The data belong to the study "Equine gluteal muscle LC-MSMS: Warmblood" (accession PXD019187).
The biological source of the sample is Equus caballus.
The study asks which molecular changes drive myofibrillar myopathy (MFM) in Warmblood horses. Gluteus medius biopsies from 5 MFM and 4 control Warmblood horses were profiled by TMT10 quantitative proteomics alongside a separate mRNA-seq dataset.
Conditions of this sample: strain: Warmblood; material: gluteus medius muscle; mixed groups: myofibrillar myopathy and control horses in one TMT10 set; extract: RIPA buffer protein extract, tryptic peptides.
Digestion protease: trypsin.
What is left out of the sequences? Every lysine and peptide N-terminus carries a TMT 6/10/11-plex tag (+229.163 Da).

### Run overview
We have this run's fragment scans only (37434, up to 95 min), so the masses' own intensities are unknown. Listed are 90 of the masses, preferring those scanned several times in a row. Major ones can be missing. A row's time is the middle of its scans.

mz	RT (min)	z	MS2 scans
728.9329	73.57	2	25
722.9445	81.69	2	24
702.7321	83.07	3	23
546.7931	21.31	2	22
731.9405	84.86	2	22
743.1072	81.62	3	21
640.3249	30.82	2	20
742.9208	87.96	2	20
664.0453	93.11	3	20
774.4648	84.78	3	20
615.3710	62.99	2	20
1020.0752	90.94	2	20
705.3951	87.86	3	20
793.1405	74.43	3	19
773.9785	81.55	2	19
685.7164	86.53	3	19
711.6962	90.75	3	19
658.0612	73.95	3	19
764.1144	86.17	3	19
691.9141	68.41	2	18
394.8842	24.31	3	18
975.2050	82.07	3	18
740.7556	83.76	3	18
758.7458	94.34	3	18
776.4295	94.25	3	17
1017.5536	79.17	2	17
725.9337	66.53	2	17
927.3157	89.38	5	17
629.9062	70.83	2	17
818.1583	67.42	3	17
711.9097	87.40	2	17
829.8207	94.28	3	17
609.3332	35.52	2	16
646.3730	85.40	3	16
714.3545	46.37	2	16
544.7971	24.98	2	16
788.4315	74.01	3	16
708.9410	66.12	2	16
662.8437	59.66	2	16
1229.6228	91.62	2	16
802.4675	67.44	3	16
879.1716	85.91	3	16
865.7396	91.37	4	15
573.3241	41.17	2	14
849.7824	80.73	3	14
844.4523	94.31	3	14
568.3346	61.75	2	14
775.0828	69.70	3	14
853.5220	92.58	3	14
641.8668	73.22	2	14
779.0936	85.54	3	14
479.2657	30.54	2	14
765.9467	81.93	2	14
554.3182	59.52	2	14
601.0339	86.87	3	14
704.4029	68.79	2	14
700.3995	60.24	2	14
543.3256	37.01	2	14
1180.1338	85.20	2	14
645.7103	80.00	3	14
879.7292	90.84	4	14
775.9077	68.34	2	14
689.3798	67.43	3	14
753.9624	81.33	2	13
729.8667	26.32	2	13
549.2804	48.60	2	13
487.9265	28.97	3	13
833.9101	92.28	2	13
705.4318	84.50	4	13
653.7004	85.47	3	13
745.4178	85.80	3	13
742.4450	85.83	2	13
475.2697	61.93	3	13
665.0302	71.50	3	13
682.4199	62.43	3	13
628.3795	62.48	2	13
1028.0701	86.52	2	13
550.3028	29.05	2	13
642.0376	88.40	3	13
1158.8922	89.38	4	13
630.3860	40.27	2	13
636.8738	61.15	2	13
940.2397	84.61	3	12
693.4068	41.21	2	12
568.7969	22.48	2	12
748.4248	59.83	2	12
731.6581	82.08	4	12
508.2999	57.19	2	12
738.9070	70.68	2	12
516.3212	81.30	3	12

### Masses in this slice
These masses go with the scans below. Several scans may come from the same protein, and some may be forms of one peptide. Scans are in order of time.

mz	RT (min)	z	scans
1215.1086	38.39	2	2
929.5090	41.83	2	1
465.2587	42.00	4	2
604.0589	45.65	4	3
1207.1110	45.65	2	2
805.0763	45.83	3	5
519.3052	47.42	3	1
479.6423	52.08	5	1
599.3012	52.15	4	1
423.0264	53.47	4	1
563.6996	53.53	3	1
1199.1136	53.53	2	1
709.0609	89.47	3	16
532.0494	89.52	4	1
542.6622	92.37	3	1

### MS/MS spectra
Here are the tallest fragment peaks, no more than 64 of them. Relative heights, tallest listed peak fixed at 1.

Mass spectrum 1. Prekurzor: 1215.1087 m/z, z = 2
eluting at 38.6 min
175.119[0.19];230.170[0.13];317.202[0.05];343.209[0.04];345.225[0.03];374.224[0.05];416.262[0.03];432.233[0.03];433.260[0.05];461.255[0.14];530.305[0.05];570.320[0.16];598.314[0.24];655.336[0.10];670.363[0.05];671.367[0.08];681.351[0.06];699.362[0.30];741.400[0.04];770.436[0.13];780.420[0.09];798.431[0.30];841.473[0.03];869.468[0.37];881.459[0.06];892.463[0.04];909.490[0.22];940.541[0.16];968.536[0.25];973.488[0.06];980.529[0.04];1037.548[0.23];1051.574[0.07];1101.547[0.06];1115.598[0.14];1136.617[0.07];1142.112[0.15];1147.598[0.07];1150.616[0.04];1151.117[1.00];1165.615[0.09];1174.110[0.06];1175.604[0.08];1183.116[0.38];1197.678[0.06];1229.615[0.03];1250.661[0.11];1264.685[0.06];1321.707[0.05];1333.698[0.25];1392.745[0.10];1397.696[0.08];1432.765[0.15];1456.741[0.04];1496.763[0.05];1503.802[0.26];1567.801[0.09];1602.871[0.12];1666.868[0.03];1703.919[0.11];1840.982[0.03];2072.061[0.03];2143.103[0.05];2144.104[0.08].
Top hit: SGSHTVAVM[Oxidation]NVGAPAAGM[Oxidation]NAAVR
Certainty: very high, 99%
From: ATP-dependent 6-phosphofructokinase, muscle type (PFKM, Q867C9)
Identified fragments: 175.119 = y1; 230.170 = tag ion; 317.202 = b1; 345.225 = y3; 374.224 = b2; 416.262 = y4; 433.260 = a3; 461.255 = b3; 530.305 = y5; 570.320 = a4; 598.314 = b4; 670.363 = y7-CH4SO; 671.367 = a5; 681.351 = b5-H2O; 699.362 = b5; 741.400 = y8-CH4SO; 770.436 = a6; 780.420 = b6-H2O; 798.431 = b6; 841.473 = a7; 869.468 = b7; 909.490 = y10-CH4SO; 940.541 = a8; 968.536 = b8; 973.488 = y10; 980.529 = y11-CH4SO; 1037.548 = y12-CH4SO; 1051.574 = b9-CH4SO; 1101.547 = y12; 1136.617 = y13-CH4SO; 1165.615 = b10-CH4SO; 1183.116 = p-CH4SO++; 1229.615 = b10; 1250.661 = y14-CH4SO; 1264.685 = b11-CH4SO; 1321.707 = b12-CH4SO; 1392.745 = b13-CH4SO; 1397.696 = y15-CH4SO; 1456.741 = b13; 1496.763 = y16-CH4SO; 1567.801 = y17-CH4SO; 1666.868 = y18-CH4SO

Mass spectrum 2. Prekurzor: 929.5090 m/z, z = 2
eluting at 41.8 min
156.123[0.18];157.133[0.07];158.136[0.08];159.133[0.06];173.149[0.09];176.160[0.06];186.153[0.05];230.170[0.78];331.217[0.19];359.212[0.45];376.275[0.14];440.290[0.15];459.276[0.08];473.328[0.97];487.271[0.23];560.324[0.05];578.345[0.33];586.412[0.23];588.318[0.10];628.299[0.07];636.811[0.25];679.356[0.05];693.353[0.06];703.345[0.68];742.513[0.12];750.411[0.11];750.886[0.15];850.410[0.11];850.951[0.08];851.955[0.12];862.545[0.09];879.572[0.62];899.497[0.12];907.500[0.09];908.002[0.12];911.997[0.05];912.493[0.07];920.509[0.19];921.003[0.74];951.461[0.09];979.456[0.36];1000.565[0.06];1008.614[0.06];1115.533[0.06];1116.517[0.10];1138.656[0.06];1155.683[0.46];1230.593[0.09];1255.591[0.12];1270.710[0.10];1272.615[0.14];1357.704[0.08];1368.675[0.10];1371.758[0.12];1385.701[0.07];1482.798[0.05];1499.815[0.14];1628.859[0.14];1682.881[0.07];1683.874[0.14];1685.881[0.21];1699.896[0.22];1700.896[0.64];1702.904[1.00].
Top hit: EQTDFEHRIPK
Certainty: very high, 99%
From: ATP-dependent 6-phosphofructokinase, muscle type (PFKM, Q867C9)
Identified fragments: 230.170 = tag ion; 331.217 = a1; 359.212 = b1; 376.275 = y1; 440.290 = y5++; 459.276 = a2; 473.328 = y2; 487.271 = b2; 560.324 = a3; 578.345 = y7++; 586.412 = y3; 588.318 = b3; 628.299 = b8-NH3++; 636.811 = b8++; 693.353 = b9++; 703.345 = b4; 742.513 = y4; 750.411 = y10++; 850.410 = b5; 862.545 = y5-NH3; 879.572 = y5; 920.509 = p-H2O++; 921.003 = p-NH3++; 951.461 = a6; 979.456 = b6; 1008.614 = y6; 1116.517 = b7; 1138.656 = y7-NH3; 1155.683 = y7; 1255.591 = b8-NH3; 1270.710 = y8; 1272.615 = b8; 1357.704 = a9; 1368.675 = b9-NH3; 1371.758 = y9; 1385.701 = b9; 1499.815 = y10

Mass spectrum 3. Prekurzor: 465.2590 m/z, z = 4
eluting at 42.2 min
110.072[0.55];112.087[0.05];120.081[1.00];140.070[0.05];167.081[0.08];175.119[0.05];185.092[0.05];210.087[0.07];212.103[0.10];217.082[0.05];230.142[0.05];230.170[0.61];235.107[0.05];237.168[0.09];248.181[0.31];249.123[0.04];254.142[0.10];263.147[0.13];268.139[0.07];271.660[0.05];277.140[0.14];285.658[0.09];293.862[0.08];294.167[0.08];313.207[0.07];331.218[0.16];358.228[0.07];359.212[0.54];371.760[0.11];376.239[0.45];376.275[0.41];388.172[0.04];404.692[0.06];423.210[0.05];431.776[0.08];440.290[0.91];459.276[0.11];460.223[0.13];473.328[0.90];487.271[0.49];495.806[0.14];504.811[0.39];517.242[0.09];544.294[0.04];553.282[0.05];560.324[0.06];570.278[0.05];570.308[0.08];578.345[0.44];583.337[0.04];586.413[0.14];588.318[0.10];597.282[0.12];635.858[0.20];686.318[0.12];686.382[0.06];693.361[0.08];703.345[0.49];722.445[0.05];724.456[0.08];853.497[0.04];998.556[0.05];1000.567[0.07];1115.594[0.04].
Same neutral mass as scan 2, in a different charge state and at about the same time. The peaks in common include scan 2's b2, b3, b4, y1, y2, y3, y5++ and y7++.
Top hit: EQTDFEHRIPK
Certainty: very high, 99%
From: ATP-dependent 6-phosphofructokinase, muscle type (PFKM, Q867C9)
Identified fragments: 110.072 = imm(H); 112.087 = imm(R-NH3); 120.081 = imm(F); 217.082 = int. TD; 230.170 = tag ion; 237.168 = y2++; 293.862 = y5+++; 294.167 = int. HR; 331.218 = a1; 359.212 = b1; 371.760 = y4++; 376.275 = y1; 423.210 = int. EHR; 431.776 = y5-NH3++; 440.290 = y5++; 459.276 = a2; 473.328 = y2; 487.271 = b2; 495.806 = y6-H2O++; 504.811 = y6++; 560.324 = a3; 570.278 = int. FEHR; 570.308 = b3-H2O; 578.345 = y7++; 586.413 = y3; 588.318 = b3; 635.858 = y8++; 686.318 = b4-NH3; 686.382 = y9++; 703.345 = b4

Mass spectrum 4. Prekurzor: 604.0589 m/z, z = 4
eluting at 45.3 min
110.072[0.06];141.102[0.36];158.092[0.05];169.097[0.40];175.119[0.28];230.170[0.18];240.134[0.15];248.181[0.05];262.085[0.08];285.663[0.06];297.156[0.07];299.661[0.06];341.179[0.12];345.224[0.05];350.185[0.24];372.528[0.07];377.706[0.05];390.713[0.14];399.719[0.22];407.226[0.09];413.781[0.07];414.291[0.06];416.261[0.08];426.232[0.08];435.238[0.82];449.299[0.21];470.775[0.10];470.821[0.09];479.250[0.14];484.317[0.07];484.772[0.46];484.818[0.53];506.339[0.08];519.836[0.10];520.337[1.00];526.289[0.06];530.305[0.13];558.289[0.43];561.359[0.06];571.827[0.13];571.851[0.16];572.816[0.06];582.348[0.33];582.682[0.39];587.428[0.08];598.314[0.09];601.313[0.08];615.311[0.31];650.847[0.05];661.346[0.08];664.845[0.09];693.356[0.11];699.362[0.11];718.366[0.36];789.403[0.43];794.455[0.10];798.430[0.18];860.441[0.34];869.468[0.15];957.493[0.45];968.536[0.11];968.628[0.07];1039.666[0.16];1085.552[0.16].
Compared with scan 1, the neutral mass is about 16.00 Da lighter. Recurring here: scan 1's b5, b6, b7, b8, y1, y3, y4 and y5. Shifted by that mass: scan 1's y10 to 957.493, y12 to 1085.552.
Top hit: SGSHTVAVM[Oxidation]NVGAPAAGMNAAVR
Certainty: very high, 99%
From: ATP-dependent 6-phosphofructokinase, muscle type (PFKM, Q867C9)
Identified fragments: 110.072 = imm(H); 141.102 = int. AP-CO; 158.092 = y1-NH3; 169.097 = int. AP; 175.119 = y1; 230.170 = tag ion; 240.134 = int. APA; 262.085 = int. M[Oxidation]N; 297.156 = int. GAPA; 299.661 = b4++; 341.179 = b5-H2O++; 345.224 = y3; 350.185 = b5++; 390.713 = b6-H2O++; 399.719 = b6++; 416.261 = y4; 426.232 = b7-H2O++; 435.238 = b7++; 479.250 = y10++; 484.772 = b8++; 530.305 = y5; 558.289 = b9++; 598.314 = b4; 615.311 = b10++; 661.346 = y6; 664.845 = b11++; 693.356 = b12++; 699.362 = b5; 718.366 = y7; 789.403 = y8; 798.430 = b6; 860.441 = y9; 869.468 = b7; 957.493 = y10; 968.536 = b8; 1085.552 = y12

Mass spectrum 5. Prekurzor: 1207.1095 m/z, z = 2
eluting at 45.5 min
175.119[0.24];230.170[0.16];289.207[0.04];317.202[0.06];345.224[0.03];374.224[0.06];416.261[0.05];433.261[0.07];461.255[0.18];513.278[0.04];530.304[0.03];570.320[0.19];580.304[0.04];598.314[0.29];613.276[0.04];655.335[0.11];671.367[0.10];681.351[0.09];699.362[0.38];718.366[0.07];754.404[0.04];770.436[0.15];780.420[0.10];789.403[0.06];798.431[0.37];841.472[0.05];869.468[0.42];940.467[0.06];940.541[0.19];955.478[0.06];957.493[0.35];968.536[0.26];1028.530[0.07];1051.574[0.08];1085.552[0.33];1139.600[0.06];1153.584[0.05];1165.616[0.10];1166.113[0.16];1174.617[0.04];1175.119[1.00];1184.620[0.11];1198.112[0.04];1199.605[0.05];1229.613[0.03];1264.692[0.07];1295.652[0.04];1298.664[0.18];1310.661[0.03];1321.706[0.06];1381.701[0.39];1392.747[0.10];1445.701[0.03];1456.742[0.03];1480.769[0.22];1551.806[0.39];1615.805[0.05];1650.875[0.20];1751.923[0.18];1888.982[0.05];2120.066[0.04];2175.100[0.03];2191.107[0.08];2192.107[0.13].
Same neutral mass as scan 4, in a different charge state and at about the same time. Recurring here: that scan's y1, y3, y4, y5, y7, y8, y10 and y12.
Top hit: SGSHTVAVM[Oxidation]NVGAPAAGMNAAVR
Certainty: very high, 99%
From: ATP-dependent 6-phosphofructokinase, muscle type (PFKM, Q867C9)
Identified fragments: 175.119 = y1; 230.170 = tag ion; 289.207 = a1; 317.202 = b1; 345.224 = y3; 374.224 = b2; 416.261 = y4; 433.261 = a3; 461.255 = b3; 513.278 = y5-NH3; 530.304 = y5; 570.320 = a4; 580.304 = b4-H2O; 598.314 = b4; 671.367 = a5; 681.351 = b5-H2O; 699.362 = b5; 718.366 = y7; 770.436 = a6; 780.420 = b6-H2O; 789.403 = y8; 798.431 = b6; 841.472 = a7; 869.468 = b7; 940.467 = y10-NH3; 940.541 = a8; 957.493 = y10; 968.536 = b8; 1028.530 = y11; 1051.574 = b9-CH4SO; 1085.552 = y12; 1165.616 = b10-CH4SO; 1175.119 = p-CH4SO++; 1184.620 = y13; 1198.112 = p-H2O++; 1229.613 = b10; 1264.692 = b11-CH4SO; 1298.664 = y14; 1310.661 = b11-H2O; 1321.706 = b12-CH4SO; 1381.701 = y15-CH4SO; 1392.747 = b13-CH4SO; 1445.701 = y15; 1456.742 = b13; 1480.769 = y16-CH4SO; 1551.806 = y17-CH4SO; 1615.805 = y17; 1650.875 = y18-CH4SO; 1751.923 = y19-CH4SO; 1888.982 = y20-CH4SO; 2175.100 = b22-CH4SO

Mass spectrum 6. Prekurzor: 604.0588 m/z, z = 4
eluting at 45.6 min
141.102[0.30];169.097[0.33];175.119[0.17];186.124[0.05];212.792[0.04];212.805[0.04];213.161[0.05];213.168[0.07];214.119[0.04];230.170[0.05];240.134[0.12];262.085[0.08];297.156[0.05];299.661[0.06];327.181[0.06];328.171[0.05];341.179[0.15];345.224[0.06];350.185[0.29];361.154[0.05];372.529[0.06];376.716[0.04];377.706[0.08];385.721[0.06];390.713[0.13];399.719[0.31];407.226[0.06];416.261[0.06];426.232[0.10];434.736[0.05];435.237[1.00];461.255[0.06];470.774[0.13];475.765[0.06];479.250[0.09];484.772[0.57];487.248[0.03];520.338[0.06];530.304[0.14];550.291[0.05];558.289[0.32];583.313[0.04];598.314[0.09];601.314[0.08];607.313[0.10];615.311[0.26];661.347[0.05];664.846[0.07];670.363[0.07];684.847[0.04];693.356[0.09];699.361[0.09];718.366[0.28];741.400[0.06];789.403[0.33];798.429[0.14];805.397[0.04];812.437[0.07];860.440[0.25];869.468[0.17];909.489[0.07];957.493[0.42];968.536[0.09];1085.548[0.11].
The same precursor as scan 4 and at about the same time. Shared peaks include scan 4's y5, y6, y7, y8, y9, y10, y10++ and y12.
Top hit: SGSHTVAVM[Oxidation]NVGAPAAGMNAAVR
Certainty: very high, 99%
From: ATP-dependent 6-phosphofructokinase, muscle type (PFKM, Q867C9)
Identified fragments: 141.102 = int. AP-CO; 169.097 = int. AP; 175.119 = y1; 186.124 = int. NV-CO; 214.119 = int. NV; 230.170 = tag ion; 240.134 = int. APA; 262.085 = int. M[Oxidation]N; 297.156 = int. GAPA; 299.661 = b4++; 341.179 = b5-H2O++; 345.224 = y3; 350.185 = b5++; 361.154 = int. VM[Oxidation]N; 390.713 = b6-H2O++; 399.719 = b6++; 416.261 = y4; 426.232 = b7-H2O++; 435.237 = b7++; 461.255 = b3; 475.765 = b8-H2O++; 479.250 = y10++; 484.772 = b8++; 530.304 = y5; 558.289 = b9++; 598.314 = b4; 615.311 = b10++; 661.347 = y6; 664.846 = b11++; 684.847 = b12-NH3++; 693.356 = b12++; 699.361 = b5; 718.366 = y7; 789.403 = y8; 798.429 = b6; 860.440 = y9; 869.468 = b7; 957.493 = y10; 968.536 = b8; 1085.548 = y12

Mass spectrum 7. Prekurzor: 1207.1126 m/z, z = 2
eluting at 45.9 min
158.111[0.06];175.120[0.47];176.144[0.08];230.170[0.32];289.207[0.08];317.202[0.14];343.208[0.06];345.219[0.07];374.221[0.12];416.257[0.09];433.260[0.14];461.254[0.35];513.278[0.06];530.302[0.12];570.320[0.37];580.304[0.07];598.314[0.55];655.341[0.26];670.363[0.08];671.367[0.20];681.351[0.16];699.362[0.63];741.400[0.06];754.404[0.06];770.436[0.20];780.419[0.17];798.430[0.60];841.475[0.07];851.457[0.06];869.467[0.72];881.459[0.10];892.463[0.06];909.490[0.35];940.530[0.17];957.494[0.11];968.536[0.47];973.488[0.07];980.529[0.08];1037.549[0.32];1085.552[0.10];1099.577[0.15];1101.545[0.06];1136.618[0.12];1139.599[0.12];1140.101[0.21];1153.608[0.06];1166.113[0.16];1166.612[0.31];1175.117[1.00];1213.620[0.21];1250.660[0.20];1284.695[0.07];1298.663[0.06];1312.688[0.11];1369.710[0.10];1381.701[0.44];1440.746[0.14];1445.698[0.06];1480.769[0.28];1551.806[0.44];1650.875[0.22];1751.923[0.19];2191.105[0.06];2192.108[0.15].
Same neutral mass as scan 4, in a different charge state. A modification may sit on another residue here, which would move the fragments between the two sites. Shared peaks include scan 4's b4, b5, b6, b7, b8, y1, y4 and y5.
Top hit: SGSHTVAVMNVGAPAAGM[Oxidation]NAAVR
Certainty: very high, 99%
From: ATP-dependent 6-phosphofructokinase, muscle type (PFKM, Q867C9)
Identified fragments: 175.120 = y1; 230.170 = tag ion; 289.207 = a1; 317.202 = b1; 374.221 = b2; 416.257 = y4; 433.260 = a3; 461.254 = b3; 513.278 = y5-NH3; 530.302 = y5; 570.320 = a4; 580.304 = b4-H2O; 598.314 = b4; 670.363 = y7-CH4SO; 671.367 = a5; 681.351 = b5-H2O; 699.362 = b5; 741.400 = y8-CH4SO; 770.436 = a6; 780.419 = b6-H2O; 798.430 = b6; 841.475 = a7; 851.457 = b7-H2O; 869.467 = b7; 909.490 = y10-CH4SO; 940.530 = a8; 968.536 = b8; 973.488 = y10; 980.529 = y11-CH4SO; 1037.549 = y12-CH4SO; 1099.577 = b9; 1101.545 = y12; 1136.618 = y13-CH4SO; 1175.117 = p-CH4SO++; 1213.620 = b10; 1250.660 = y14-CH4SO; 1284.695 = a11; 1312.688 = b11; 1369.710 = b12; 1381.701 = y15-CH4SO; 1440.746 = b13; 1445.698 = y15; 1480.769 = y16-CH4SO; 1551.806 = y17-CH4SO; 1650.875 = y18-CH4SO; 1751.923 = y19-CH4SO

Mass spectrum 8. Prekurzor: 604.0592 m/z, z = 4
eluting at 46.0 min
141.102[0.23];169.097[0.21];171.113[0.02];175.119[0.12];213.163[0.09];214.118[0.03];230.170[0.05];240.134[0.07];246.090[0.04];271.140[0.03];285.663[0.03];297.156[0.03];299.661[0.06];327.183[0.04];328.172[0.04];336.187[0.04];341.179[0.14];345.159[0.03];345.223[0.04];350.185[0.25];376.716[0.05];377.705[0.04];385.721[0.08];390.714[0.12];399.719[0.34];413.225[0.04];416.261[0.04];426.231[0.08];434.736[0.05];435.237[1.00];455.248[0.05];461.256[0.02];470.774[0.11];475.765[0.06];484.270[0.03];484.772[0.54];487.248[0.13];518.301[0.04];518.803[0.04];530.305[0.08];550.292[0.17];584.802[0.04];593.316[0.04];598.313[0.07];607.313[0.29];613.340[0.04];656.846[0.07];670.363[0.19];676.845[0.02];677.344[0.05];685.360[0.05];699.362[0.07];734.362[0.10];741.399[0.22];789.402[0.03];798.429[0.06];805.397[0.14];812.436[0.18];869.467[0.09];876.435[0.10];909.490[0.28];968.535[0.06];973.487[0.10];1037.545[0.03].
Same precursor as scan 4. A modification may sit on another residue here, which would move the fragments between the two sites. Recurring here: scan 4's b7, b7++, b8, b8++, y1, y3, y4 and y5.
Top hit: SGSHTVAVMNVGAPAAGM[Oxidation]NAAVR
Certainty: very high, 99%
From: ATP-dependent 6-phosphofructokinase, muscle type (PFKM, Q867C9)
Identified fragments: 141.102 = int. AP-CO; 169.097 = int. AP; 171.113 = int. VA; 175.119 = y1; 214.118 = int. NV; 230.170 = tag ion; 240.134 = int. APA; 246.090 = int. MN; 271.140 = int. NVG; 297.156 = int. GAPA; 299.661 = b4++; 341.179 = b5-H2O++; 345.159 = int. VMN; 345.223 = y3; 350.185 = b5++; 390.714 = b6-H2O++; 399.719 = b6++; 416.261 = y4; 426.231 = b7-H2O++; 435.237 = b7++; 455.248 = y10-CH4SO++; 461.256 = b3; 475.765 = b8-H2O++; 484.772 = b8++; 487.248 = y10++; 530.305 = y5; 550.292 = b9++; 598.313 = b4; 607.313 = b10++; 613.340 = y6-CH4SO; 656.846 = b11++; 670.363 = y7-CH4SO; 676.845 = b12-NH3++; 677.344 = y6; 685.360 = b12++; 699.362 = b5; 734.362 = y7; 741.399 = y8-CH4SO; 798.429 = b6; 805.397 = y8; 812.436 = y9-CH4SO; 869.467 = b7; 876.435 = y9; 909.490 = y10-CH4SO; 968.535 = b8; 973.487 = y10; 1037.545 = y12-CH4SO

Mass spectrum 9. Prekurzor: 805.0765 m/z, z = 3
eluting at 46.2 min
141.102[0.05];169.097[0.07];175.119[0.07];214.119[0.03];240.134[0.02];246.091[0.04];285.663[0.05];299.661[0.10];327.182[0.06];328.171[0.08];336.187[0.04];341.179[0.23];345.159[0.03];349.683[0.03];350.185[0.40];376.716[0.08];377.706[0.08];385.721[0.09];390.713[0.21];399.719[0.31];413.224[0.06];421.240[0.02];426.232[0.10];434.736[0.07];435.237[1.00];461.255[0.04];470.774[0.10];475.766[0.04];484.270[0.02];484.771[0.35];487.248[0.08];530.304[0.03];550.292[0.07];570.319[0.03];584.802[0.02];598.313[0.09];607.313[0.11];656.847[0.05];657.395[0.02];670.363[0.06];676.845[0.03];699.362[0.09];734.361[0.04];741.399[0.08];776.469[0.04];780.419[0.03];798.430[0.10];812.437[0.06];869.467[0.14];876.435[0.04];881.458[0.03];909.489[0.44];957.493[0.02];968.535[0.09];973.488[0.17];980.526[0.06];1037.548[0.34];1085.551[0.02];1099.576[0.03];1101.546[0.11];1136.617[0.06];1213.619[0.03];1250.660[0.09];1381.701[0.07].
Same neutral mass as scan 8, at another charge and at about the same time. The peaks in common include scan 8's b10++, b11++, y1, y5, y7, y9, y10 and y10++.
Top hit: SGSHTVAVMNVGAPAAGM[Oxidation]NAAVR
Certainty: very high, 99%
From: ATP-dependent 6-phosphofructokinase, muscle type (PFKM, Q867C9)
Identified fragments: 141.102 = int. AP-CO; 169.097 = int. AP; 175.119 = y1; 214.119 = int. NV; 240.134 = int. APA; 246.091 = int. MN; 299.661 = b4++; 341.179 = b5-H2O++; 345.159 = int. VMN; 350.185 = b5++; 390.713 = b6-H2O++; 399.719 = b6++; 426.232 = b7-H2O++; 435.237 = b7++; 461.255 = b3; 475.766 = b8-H2O++; 484.771 = b8++; 487.248 = y10++; 530.304 = y5; 550.292 = b9++; 570.319 = a4; 598.313 = b4; 607.313 = b10++; 656.847 = b11++; 670.363 = y7-CH4SO; 676.845 = b12-NH3++; 699.362 = b5; 734.361 = y7; 741.399 = y8-CH4SO; 780.419 = b6-H2O; 798.430 = b6; 812.437 = y9-CH4SO; 869.467 = b7; 876.435 = y9; 909.489 = y10-CH4SO; 968.535 = b8; 973.488 = y10; 980.526 = y11-CH4SO; 1037.548 = y12-CH4SO; 1099.576 = b9; 1101.546 = y12; 1136.617 = y13-CH4SO; 1213.619 = b10; 1250.660 = y14-CH4SO; 1381.701 = y15-CH4SO

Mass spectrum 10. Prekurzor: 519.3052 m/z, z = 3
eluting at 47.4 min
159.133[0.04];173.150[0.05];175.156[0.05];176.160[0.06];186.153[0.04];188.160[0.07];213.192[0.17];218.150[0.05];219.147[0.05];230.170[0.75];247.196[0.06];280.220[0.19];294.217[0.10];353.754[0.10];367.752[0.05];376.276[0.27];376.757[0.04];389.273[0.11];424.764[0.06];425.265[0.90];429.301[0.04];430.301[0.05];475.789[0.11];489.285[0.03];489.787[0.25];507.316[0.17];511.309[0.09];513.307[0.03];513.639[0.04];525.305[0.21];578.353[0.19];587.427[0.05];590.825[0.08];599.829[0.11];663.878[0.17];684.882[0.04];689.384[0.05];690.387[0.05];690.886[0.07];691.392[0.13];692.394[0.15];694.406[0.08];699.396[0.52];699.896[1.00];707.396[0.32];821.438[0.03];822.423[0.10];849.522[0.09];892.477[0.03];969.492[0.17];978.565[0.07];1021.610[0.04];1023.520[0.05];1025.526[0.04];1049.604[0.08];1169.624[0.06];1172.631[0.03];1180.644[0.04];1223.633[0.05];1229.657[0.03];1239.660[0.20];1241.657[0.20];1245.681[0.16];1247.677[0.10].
Top hit: KFDEAMK
Certainty: very high, 99%
From: ATP-dependent 6-phosphofructokinase, muscle type (PFKM, Q867C9)
Identified fragments: 230.170 = tag ion; 294.217 = b1++; 367.752 = b2++; 376.276 = y1; 425.265 = b3++; 489.787 = b4++; 507.316 = y2; 513.307 = p-H2O+++; 513.639 = p-H2O+++ isotope; 525.305 = b5++; 578.353 = y3; 587.427 = b1; 590.825 = b6++; 689.384 = y4-H2O; 707.396 = y4; 822.423 = y5; 849.522 = b3; 969.492 = y6; 978.565 = b4; 1021.610 = a5; 1049.604 = b5; 1180.644 = b6

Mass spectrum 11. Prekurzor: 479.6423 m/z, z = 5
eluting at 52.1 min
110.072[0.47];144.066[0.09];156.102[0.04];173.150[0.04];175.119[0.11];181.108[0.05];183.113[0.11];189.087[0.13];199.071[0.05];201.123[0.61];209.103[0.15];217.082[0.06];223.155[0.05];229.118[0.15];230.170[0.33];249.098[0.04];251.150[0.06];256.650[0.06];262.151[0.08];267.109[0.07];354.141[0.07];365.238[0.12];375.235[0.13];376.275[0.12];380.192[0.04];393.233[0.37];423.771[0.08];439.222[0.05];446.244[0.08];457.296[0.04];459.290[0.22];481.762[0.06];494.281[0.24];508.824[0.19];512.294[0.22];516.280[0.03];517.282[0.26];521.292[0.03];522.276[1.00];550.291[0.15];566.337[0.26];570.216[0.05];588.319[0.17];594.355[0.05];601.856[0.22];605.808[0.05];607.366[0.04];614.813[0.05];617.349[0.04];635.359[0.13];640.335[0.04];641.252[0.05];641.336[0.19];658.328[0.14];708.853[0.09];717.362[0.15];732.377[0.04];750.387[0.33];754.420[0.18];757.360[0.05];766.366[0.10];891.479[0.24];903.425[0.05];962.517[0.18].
Top hit: YEIDLDTSEHAHLEHISR
Certainty: very high, 99%
From: ATP-dependent 6-phosphofructokinase, muscle type (PFKM, Q867C9)
Identified fragments: 110.072 = imm(H); 175.119 = y1; 181.108 = int. HA-CO; 183.113 = int. IS-H2O; 189.087 = int. TS; 199.071 = int. DT-H2O; 201.123 = int. IS; 209.103 = int. HA; 217.082 = int. DT; 223.155 = int. HL-CO; 229.118 = int. ID; 230.170 = tag ion; 249.098 = int. EH-H2O; 251.150 = int. HL; 256.650 = y4++; 262.151 = y2; 267.109 = int. EH; 354.141 = int. SEH; 365.238 = a1; 375.235 = y3; 380.192 = int. HLE; 393.233 = b1; 439.222 = y11+++; 446.244 = y7++; 481.762 = y8++; 494.281 = a2; 512.294 = y4; 522.276 = b2; 550.291 = y9++; 605.808 = y10-H2O++; 607.366 = a3; 614.813 = y10++; 617.349 = b3-H2O; 635.359 = b3; 641.336 = y5; 658.328 = y11++; 708.853 = y12++; 732.377 = b4-H2O; 750.387 = b4; 754.420 = y6; 757.360 = y13-H2O++; 766.366 = y13++; 891.479 = y7; 962.517 = y8

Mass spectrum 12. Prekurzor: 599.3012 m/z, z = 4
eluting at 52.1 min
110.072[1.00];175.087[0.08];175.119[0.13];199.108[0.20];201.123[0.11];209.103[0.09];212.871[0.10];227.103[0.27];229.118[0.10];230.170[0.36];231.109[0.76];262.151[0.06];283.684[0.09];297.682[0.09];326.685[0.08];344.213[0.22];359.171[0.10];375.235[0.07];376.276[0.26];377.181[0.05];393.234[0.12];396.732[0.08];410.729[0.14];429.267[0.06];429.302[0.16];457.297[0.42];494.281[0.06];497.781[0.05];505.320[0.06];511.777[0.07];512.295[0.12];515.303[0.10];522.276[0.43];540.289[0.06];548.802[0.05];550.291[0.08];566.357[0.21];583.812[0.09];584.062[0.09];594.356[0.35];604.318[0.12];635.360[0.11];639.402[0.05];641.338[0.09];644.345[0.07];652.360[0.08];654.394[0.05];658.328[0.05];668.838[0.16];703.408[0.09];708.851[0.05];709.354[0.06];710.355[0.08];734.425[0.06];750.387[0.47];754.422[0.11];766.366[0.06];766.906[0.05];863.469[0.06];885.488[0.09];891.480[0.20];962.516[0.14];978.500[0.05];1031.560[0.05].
The same neutral mass as scan 11, at another charge and at about the same time. The peaks in common include scan 11's y5, y6, y7, y8, y9++, y11++, y12++ and y13++.
Top hit: YEIDLDTSEHAHLEHISR
Certainty: very high, 99%
From: ATP-dependent 6-phosphofructokinase, muscle type (PFKM, Q867C9)
Identified fragments: 110.072 = imm(H); 175.119 = y1; 230.170 = tag ion; 262.151 = y2; 375.235 = y3; 393.234 = b1; 494.281 = a2; 512.295 = y4; 522.276 = b2; 550.291 = y9++; 635.360 = b3; 641.338 = y5; 658.328 = y11++; 708.851 = y12++; 709.354 = y12++ isotope; 750.387 = b4; 754.422 = y6; 766.366 = y13++; 863.469 = b5; 891.480 = y7; 962.516 = y8; 978.500 = b6

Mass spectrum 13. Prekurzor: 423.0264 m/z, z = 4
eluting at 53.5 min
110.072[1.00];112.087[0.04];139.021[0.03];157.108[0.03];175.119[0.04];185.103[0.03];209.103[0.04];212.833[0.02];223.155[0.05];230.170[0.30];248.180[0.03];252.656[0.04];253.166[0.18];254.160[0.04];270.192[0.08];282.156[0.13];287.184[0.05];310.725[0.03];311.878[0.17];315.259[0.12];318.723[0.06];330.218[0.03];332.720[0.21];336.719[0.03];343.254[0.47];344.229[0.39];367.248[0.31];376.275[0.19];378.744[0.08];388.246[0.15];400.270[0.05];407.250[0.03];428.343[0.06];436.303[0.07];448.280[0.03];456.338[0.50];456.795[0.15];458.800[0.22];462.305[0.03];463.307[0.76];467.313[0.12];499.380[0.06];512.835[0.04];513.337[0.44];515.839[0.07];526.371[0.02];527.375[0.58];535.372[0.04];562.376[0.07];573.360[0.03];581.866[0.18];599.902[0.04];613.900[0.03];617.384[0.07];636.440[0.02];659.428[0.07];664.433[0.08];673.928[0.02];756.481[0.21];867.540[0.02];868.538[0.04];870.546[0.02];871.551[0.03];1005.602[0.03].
Top hit: LLAHIRPPVSK
Certainty: very high, 99%
From: ATP-dependent 6-phosphofructokinase, muscle type (PFKM, Q867C9)
Identified fragments: 110.072 = imm(H); 112.087 = imm(R-NH3); 209.103 = int. AH; 223.155 = y2-H2O++; 230.170 = tag ion; 254.160 = int. RP; 270.192 = int. IR; 311.878 = b6+++; 315.259 = a1; 330.218 = y4++; 332.720 = b4++; 343.254 = b1; 344.229 = b7+++; 367.248 = int. IRP; 376.275 = y1; 378.744 = y5++; 388.246 = y8+++; 407.250 = int. HIR; 428.343 = a2; 448.280 = y6-NH3++; 456.338 = b2; 456.795 = y6++; 458.800 = b6-NH3++; 463.307 = y2; 467.313 = b6++; 499.380 = a3; 513.337 = y7++; 515.839 = b7++; 527.375 = b3; 562.376 = y3; 581.866 = y8++; 613.900 = b9++; 617.384 = y9++; 636.440 = a4; 659.428 = y4; 664.433 = b4; 673.928 = y10++; 756.481 = y5

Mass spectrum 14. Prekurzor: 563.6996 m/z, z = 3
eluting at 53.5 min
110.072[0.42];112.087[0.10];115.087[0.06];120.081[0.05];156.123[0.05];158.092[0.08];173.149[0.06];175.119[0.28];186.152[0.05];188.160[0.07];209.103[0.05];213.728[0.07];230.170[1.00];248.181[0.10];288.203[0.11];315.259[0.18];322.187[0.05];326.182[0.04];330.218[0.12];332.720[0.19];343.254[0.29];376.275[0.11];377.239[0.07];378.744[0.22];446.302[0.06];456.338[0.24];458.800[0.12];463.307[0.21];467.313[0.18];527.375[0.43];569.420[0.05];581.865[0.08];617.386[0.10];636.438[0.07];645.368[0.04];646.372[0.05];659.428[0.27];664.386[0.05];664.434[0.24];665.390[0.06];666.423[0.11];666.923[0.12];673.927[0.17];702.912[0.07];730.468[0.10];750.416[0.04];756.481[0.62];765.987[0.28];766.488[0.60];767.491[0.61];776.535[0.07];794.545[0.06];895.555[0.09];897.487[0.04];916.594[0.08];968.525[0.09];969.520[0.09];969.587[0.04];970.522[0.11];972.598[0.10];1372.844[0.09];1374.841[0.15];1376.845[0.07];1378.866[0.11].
The same neutral mass as scan 13, at another charge and at about the same time. Shared peaks include that scan's y2, y4, y4++, y5, y5++, y8++, y9++ and y10++.
Top hit: LLAHIRPPVSK
Certainty: very high, 99%
From: ATP-dependent 6-phosphofructokinase, muscle type (PFKM, Q867C9)
Identified fragments: 110.072 = imm(H); 112.087 = imm(R-NH3); 209.103 = int. AH; 230.170 = tag ion; 315.259 = a1; 322.187 = int. LAH; 330.218 = y4++; 332.720 = b4++; 343.254 = b1; 376.275 = y1; 378.744 = y5++; 456.338 = b2; 458.800 = b6-NH3++; 463.307 = y2; 467.313 = b6++; 527.375 = b3; 581.865 = y8++; 617.386 = y9++; 636.438 = a4; 659.428 = y4; 664.434 = b4; 673.927 = y10++; 756.481 = y5; 895.555 = y6-NH3; 916.594 = b6-NH3

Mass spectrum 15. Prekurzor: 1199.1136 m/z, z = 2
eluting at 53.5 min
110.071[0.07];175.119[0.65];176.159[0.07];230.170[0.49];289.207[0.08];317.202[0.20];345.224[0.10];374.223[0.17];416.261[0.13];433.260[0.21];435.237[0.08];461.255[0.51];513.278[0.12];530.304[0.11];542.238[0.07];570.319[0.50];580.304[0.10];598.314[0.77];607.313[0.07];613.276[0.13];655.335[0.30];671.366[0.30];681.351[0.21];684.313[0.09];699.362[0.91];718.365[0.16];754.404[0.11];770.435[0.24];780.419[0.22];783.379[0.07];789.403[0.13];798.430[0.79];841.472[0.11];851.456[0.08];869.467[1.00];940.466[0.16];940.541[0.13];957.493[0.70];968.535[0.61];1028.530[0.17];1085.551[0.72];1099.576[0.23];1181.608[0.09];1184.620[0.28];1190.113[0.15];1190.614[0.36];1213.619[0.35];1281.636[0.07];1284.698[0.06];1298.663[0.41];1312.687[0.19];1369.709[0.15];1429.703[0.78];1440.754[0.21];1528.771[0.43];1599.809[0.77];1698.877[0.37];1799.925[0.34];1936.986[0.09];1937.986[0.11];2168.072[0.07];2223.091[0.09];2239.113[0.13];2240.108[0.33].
Against scan 5, this peptide measures about 15.99 Da lighter. Shared peaks include scan 5's y5, y7, y8, y10, y11, y12, y13 and y14. Moved by the same mass: scan 5's b10 to 1213.619, b13 to 1440.754, y15 to 1429.703, y17 to 1599.809.
Top hit: SGSHTVAVMNVGAPAAGMNAAVR
Certainty: very high, 99%
From: ATP-dependent 6-phosphofructokinase, muscle type (PFKM, Q867C9)
Identified fragments: 110.071 = imm(H); 175.119 = y1; 230.170 = tag ion; 289.207 = a1; 317.202 = b1; 345.224 = y3; 374.223 = b2; 416.261 = y4; 433.260 = a3; 461.255 = b3; 513.278 = y5-NH3; 530.304 = y5; 542.238 = int. PAAGMN; 570.319 = a4; 580.304 = b4-H2O; 598.314 = b4; 671.366 = a5; 681.351 = b5-H2O; 699.362 = b5; 718.365 = y7; 770.435 = a6; 780.419 = b6-H2O; 789.403 = y8; 798.430 = b6; 841.472 = a7; 851.456 = b7-H2O; 869.467 = b7; 940.466 = y10-NH3; 940.541 = a8; 957.493 = y10; 968.535 = b8; 1028.530 = y11; 1085.551 = y12; 1099.576 = b9; 1184.620 = y13; 1190.113 = p-H2O++; 1190.614 = p-NH3++; 1213.619 = b10; 1281.636 = y14-NH3; 1284.698 = a11; 1298.663 = y14; 1312.687 = b11; 1369.709 = b12; 1429.703 = y15; 1440.754 = b13; 1528.771 = y16; 1599.809 = y17; 1698.877 = y18; 1799.925 = y19; 1936.986 = y20; 1937.986 = y20 isotope

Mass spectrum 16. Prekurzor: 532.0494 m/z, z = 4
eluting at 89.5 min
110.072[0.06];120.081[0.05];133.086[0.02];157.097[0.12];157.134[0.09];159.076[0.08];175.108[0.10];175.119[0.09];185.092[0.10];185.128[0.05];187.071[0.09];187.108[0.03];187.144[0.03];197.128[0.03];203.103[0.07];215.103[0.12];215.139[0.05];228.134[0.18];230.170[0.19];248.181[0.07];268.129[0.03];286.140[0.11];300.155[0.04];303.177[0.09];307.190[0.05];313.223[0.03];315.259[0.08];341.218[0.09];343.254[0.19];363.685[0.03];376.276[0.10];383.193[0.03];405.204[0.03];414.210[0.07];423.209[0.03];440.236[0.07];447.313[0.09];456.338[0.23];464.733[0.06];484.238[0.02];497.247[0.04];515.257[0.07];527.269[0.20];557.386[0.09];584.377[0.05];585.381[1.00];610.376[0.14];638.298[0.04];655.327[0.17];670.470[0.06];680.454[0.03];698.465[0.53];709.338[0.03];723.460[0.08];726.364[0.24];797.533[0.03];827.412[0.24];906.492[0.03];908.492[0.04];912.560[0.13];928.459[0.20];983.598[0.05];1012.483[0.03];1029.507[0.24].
Top hit: IIEIVDAITTTAQSHQR
Certainty: very high, 99%
From: ATP-dependent 6-phosphofructokinase, muscle type (PFKM, Q867C9)
Identified fragments: 110.072 = imm(H); 157.134 = int. AI-CO; 159.076 = int. DA-CO; 175.108 = int. TT-CO; 175.119 = y1; 185.092 = int. TT-H2O; 185.128 = int. AI; 187.071 = int. DA; 187.108 = int. VD-CO; 187.144 = int. IT-CO; 197.128 = int. IT-H2O; 203.103 = int. TT; 215.103 = int. VD; 215.139 = int. IT; 230.170 = tag ion; 286.140 = int. VDA; 300.155 = int. DAI; 303.177 = y2; 315.259 = a1; 343.254 = b1; 363.685 = y6++; 414.210 = y7++; 423.209 = y3-NH3; 440.236 = y3; 456.338 = b2; 464.733 = y8++; 515.257 = y9++; 527.269 = y4; 557.386 = a3; 585.381 = b3; 638.298 = y5-NH3; 655.327 = y5; 670.470 = a4; 680.454 = b4-H2O; 698.465 = b4; 709.338 = y6-NH3; 726.364 = y6; 797.533 = b5; 827.412 = y7; 912.560 = b6; 928.459 = y8; 983.598 = b7; 1012.483 = y9-NH3; 1029.507 = y9

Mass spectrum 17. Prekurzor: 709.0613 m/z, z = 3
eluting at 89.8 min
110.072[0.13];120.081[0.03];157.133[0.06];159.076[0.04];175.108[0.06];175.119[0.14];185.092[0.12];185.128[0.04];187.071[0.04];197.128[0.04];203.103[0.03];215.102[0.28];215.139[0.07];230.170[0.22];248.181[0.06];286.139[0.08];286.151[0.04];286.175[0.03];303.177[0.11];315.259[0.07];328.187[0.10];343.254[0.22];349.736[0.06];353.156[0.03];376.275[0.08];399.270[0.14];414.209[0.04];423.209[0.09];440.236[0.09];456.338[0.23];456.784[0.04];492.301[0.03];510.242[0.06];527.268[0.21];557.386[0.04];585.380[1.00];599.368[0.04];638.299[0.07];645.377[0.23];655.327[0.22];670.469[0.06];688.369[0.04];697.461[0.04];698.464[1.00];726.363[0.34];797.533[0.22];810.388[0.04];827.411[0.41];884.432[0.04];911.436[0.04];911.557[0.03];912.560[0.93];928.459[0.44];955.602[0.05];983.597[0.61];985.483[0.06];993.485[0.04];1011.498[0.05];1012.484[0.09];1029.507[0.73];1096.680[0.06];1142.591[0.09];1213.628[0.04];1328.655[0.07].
Same neutral mass as scan 16, in a different charge state and at about the same time. Recurring here: that scan's y3, y4, y5, y6, y7, y7++, y8 and y9.
Top hit: IIEIVDAITTTAQSHQR
Certainty: very high, 99%
From: ATP-dependent 6-phosphofructokinase, muscle type (PFKM, Q867C9)
Identified fragments: 110.072 = imm(H); 157.133 = int. AI-CO; 159.076 = int. DA-CO; 175.108 = int. TT-CO; 175.119 = y1; 185.092 = int. TT-H2O; 185.128 = int. AI; 187.071 = int. DA; 197.128 = int. IT-H2O; 203.103 = int. TT; 215.102 = int. VD; 215.139 = int. IT; 230.170 = tag ion; 286.139 = int. VDA; 286.151 = y2-NH3; 286.175 = int. AIT; 303.177 = y2; 315.259 = a1; 328.187 = int. IVD; 343.254 = b1; 353.156 = int. QSH; 414.209 = y7++; 423.209 = y3-NH3; 440.236 = y3; 456.338 = b2; 510.242 = y4-NH3; 527.268 = y4; 557.386 = a3; 585.380 = b3; 638.299 = y5-NH3; 655.327 = y5; 670.469 = a4; 698.464 = b4; 726.363 = y6; 797.533 = b5; 810.388 = y7-NH3; 827.411 = y7; 911.436 = y8-NH3; 912.560 = b6; 928.459 = y8; 955.602 = a7; 983.597 = b7; 1011.498 = y9-H2O; 1012.484 = y9-NH3; 1029.507 = y9; 1096.680 = b8; 1142.591 = y10; 1213.628 = y11; 1328.655 = y12

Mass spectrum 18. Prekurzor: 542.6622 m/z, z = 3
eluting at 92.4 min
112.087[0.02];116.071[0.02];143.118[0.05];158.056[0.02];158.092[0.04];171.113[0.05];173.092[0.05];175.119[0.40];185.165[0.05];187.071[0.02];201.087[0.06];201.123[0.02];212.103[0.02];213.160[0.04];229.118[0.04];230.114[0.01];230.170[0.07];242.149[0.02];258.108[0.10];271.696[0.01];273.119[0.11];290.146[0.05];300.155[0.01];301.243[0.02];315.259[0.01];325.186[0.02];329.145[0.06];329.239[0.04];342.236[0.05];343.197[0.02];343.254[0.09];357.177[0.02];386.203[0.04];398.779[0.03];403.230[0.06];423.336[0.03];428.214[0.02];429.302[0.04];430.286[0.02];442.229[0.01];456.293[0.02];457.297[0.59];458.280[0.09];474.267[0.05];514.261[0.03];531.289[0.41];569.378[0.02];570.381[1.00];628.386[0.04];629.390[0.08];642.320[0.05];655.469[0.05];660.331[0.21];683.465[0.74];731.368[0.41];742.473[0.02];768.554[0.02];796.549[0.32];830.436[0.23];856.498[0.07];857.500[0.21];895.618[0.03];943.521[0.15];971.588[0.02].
Top hit: LNIIIVAEGAIDR
Certainty: very high, 99%
From: ATP-dependent 6-phosphofructokinase, muscle type (PFKM, Q867C9)
Identified fragments: 112.087 = imm(R-NH3); 143.118 = int. VA-CO; 158.092 = y1-NH3; 171.113 = int. VA; 173.092 = int. AE-CO; 175.119 = y1; 185.165 = int. IV-CO; 187.071 = int. EG; 201.087 = int. AE; 201.123 = int. ID-CO; 213.160 = int. IV; 229.118 = int. ID; 230.170 = tag ion; 242.149 = int. GAI; 258.108 = int. AEG; 273.119 = y2-NH3; 290.146 = y2; 300.155 = int. VAE; 315.259 = a1; 329.145 = int. AEGA; 343.254 = b1; 357.177 = int. VAEG; 386.203 = y3-NH3; 403.230 = y3; 429.302 = a2; 457.297 = b2; 474.267 = y4; 514.261 = y5-NH3; 531.289 = y5; 570.381 = b3; 642.320 = y6-H2O; 655.469 = a4; 660.331 = y6; 683.465 = b4; 731.368 = y7; 768.554 = a5; 796.549 = b5; 830.436 = y8; 895.618 = b6; 943.521 = y9

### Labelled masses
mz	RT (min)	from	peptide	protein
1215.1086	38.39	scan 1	SGSHTVAVM[Oxidation]NVGAPAAGM[Oxidation]NAAVR	PFKM
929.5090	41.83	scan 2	EQTDFEHRIPK	PFKM
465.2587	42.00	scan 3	EQTDFEHRIPK	PFKM
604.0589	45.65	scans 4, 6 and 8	SGSHTVAVM[Oxidation]NVGAPAAGMNAAVR	PFKM
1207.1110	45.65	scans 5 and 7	SGSHTVAVM[Oxidation]NVGAPAAGMNAAVR	PFKM
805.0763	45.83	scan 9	SGSHTVAVMNVGAPAAGM[Oxidation]NAAVR	PFKM
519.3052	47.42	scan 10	KFDEAMK	PFKM
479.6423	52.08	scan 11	YEIDLDTSEHAHLEHISR	PFKM
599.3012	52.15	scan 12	YEIDLDTSEHAHLEHISR	PFKM
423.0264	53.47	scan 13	LLAHIRPPVSK	PFKM
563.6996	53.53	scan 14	LLAHIRPPVSK	PFKM
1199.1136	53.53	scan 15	SGSHTVAVMNVGAPAAGMNAAVR	PFKM
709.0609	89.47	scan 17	IIEIVDAITTTAQSHQR	PFKM
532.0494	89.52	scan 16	IIEIVDAITTTAQSHQR	PFKM
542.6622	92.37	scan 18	LNIIIVAEGAIDR	PFKM

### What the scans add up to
- Scans 1, 2, 3, 4, 5, 6, 7, 8, 9, 10, 11, 12, 13, 14, 15, 16, 17 and 18: 7 peptides of ATP-dependent 6-phosphofructokinase, muscle type (PFKM, Q867C9). These scans cover residues 185-201, 257-269, 366-372, 387-420, 728-738 and 755-772 of its 780 residues.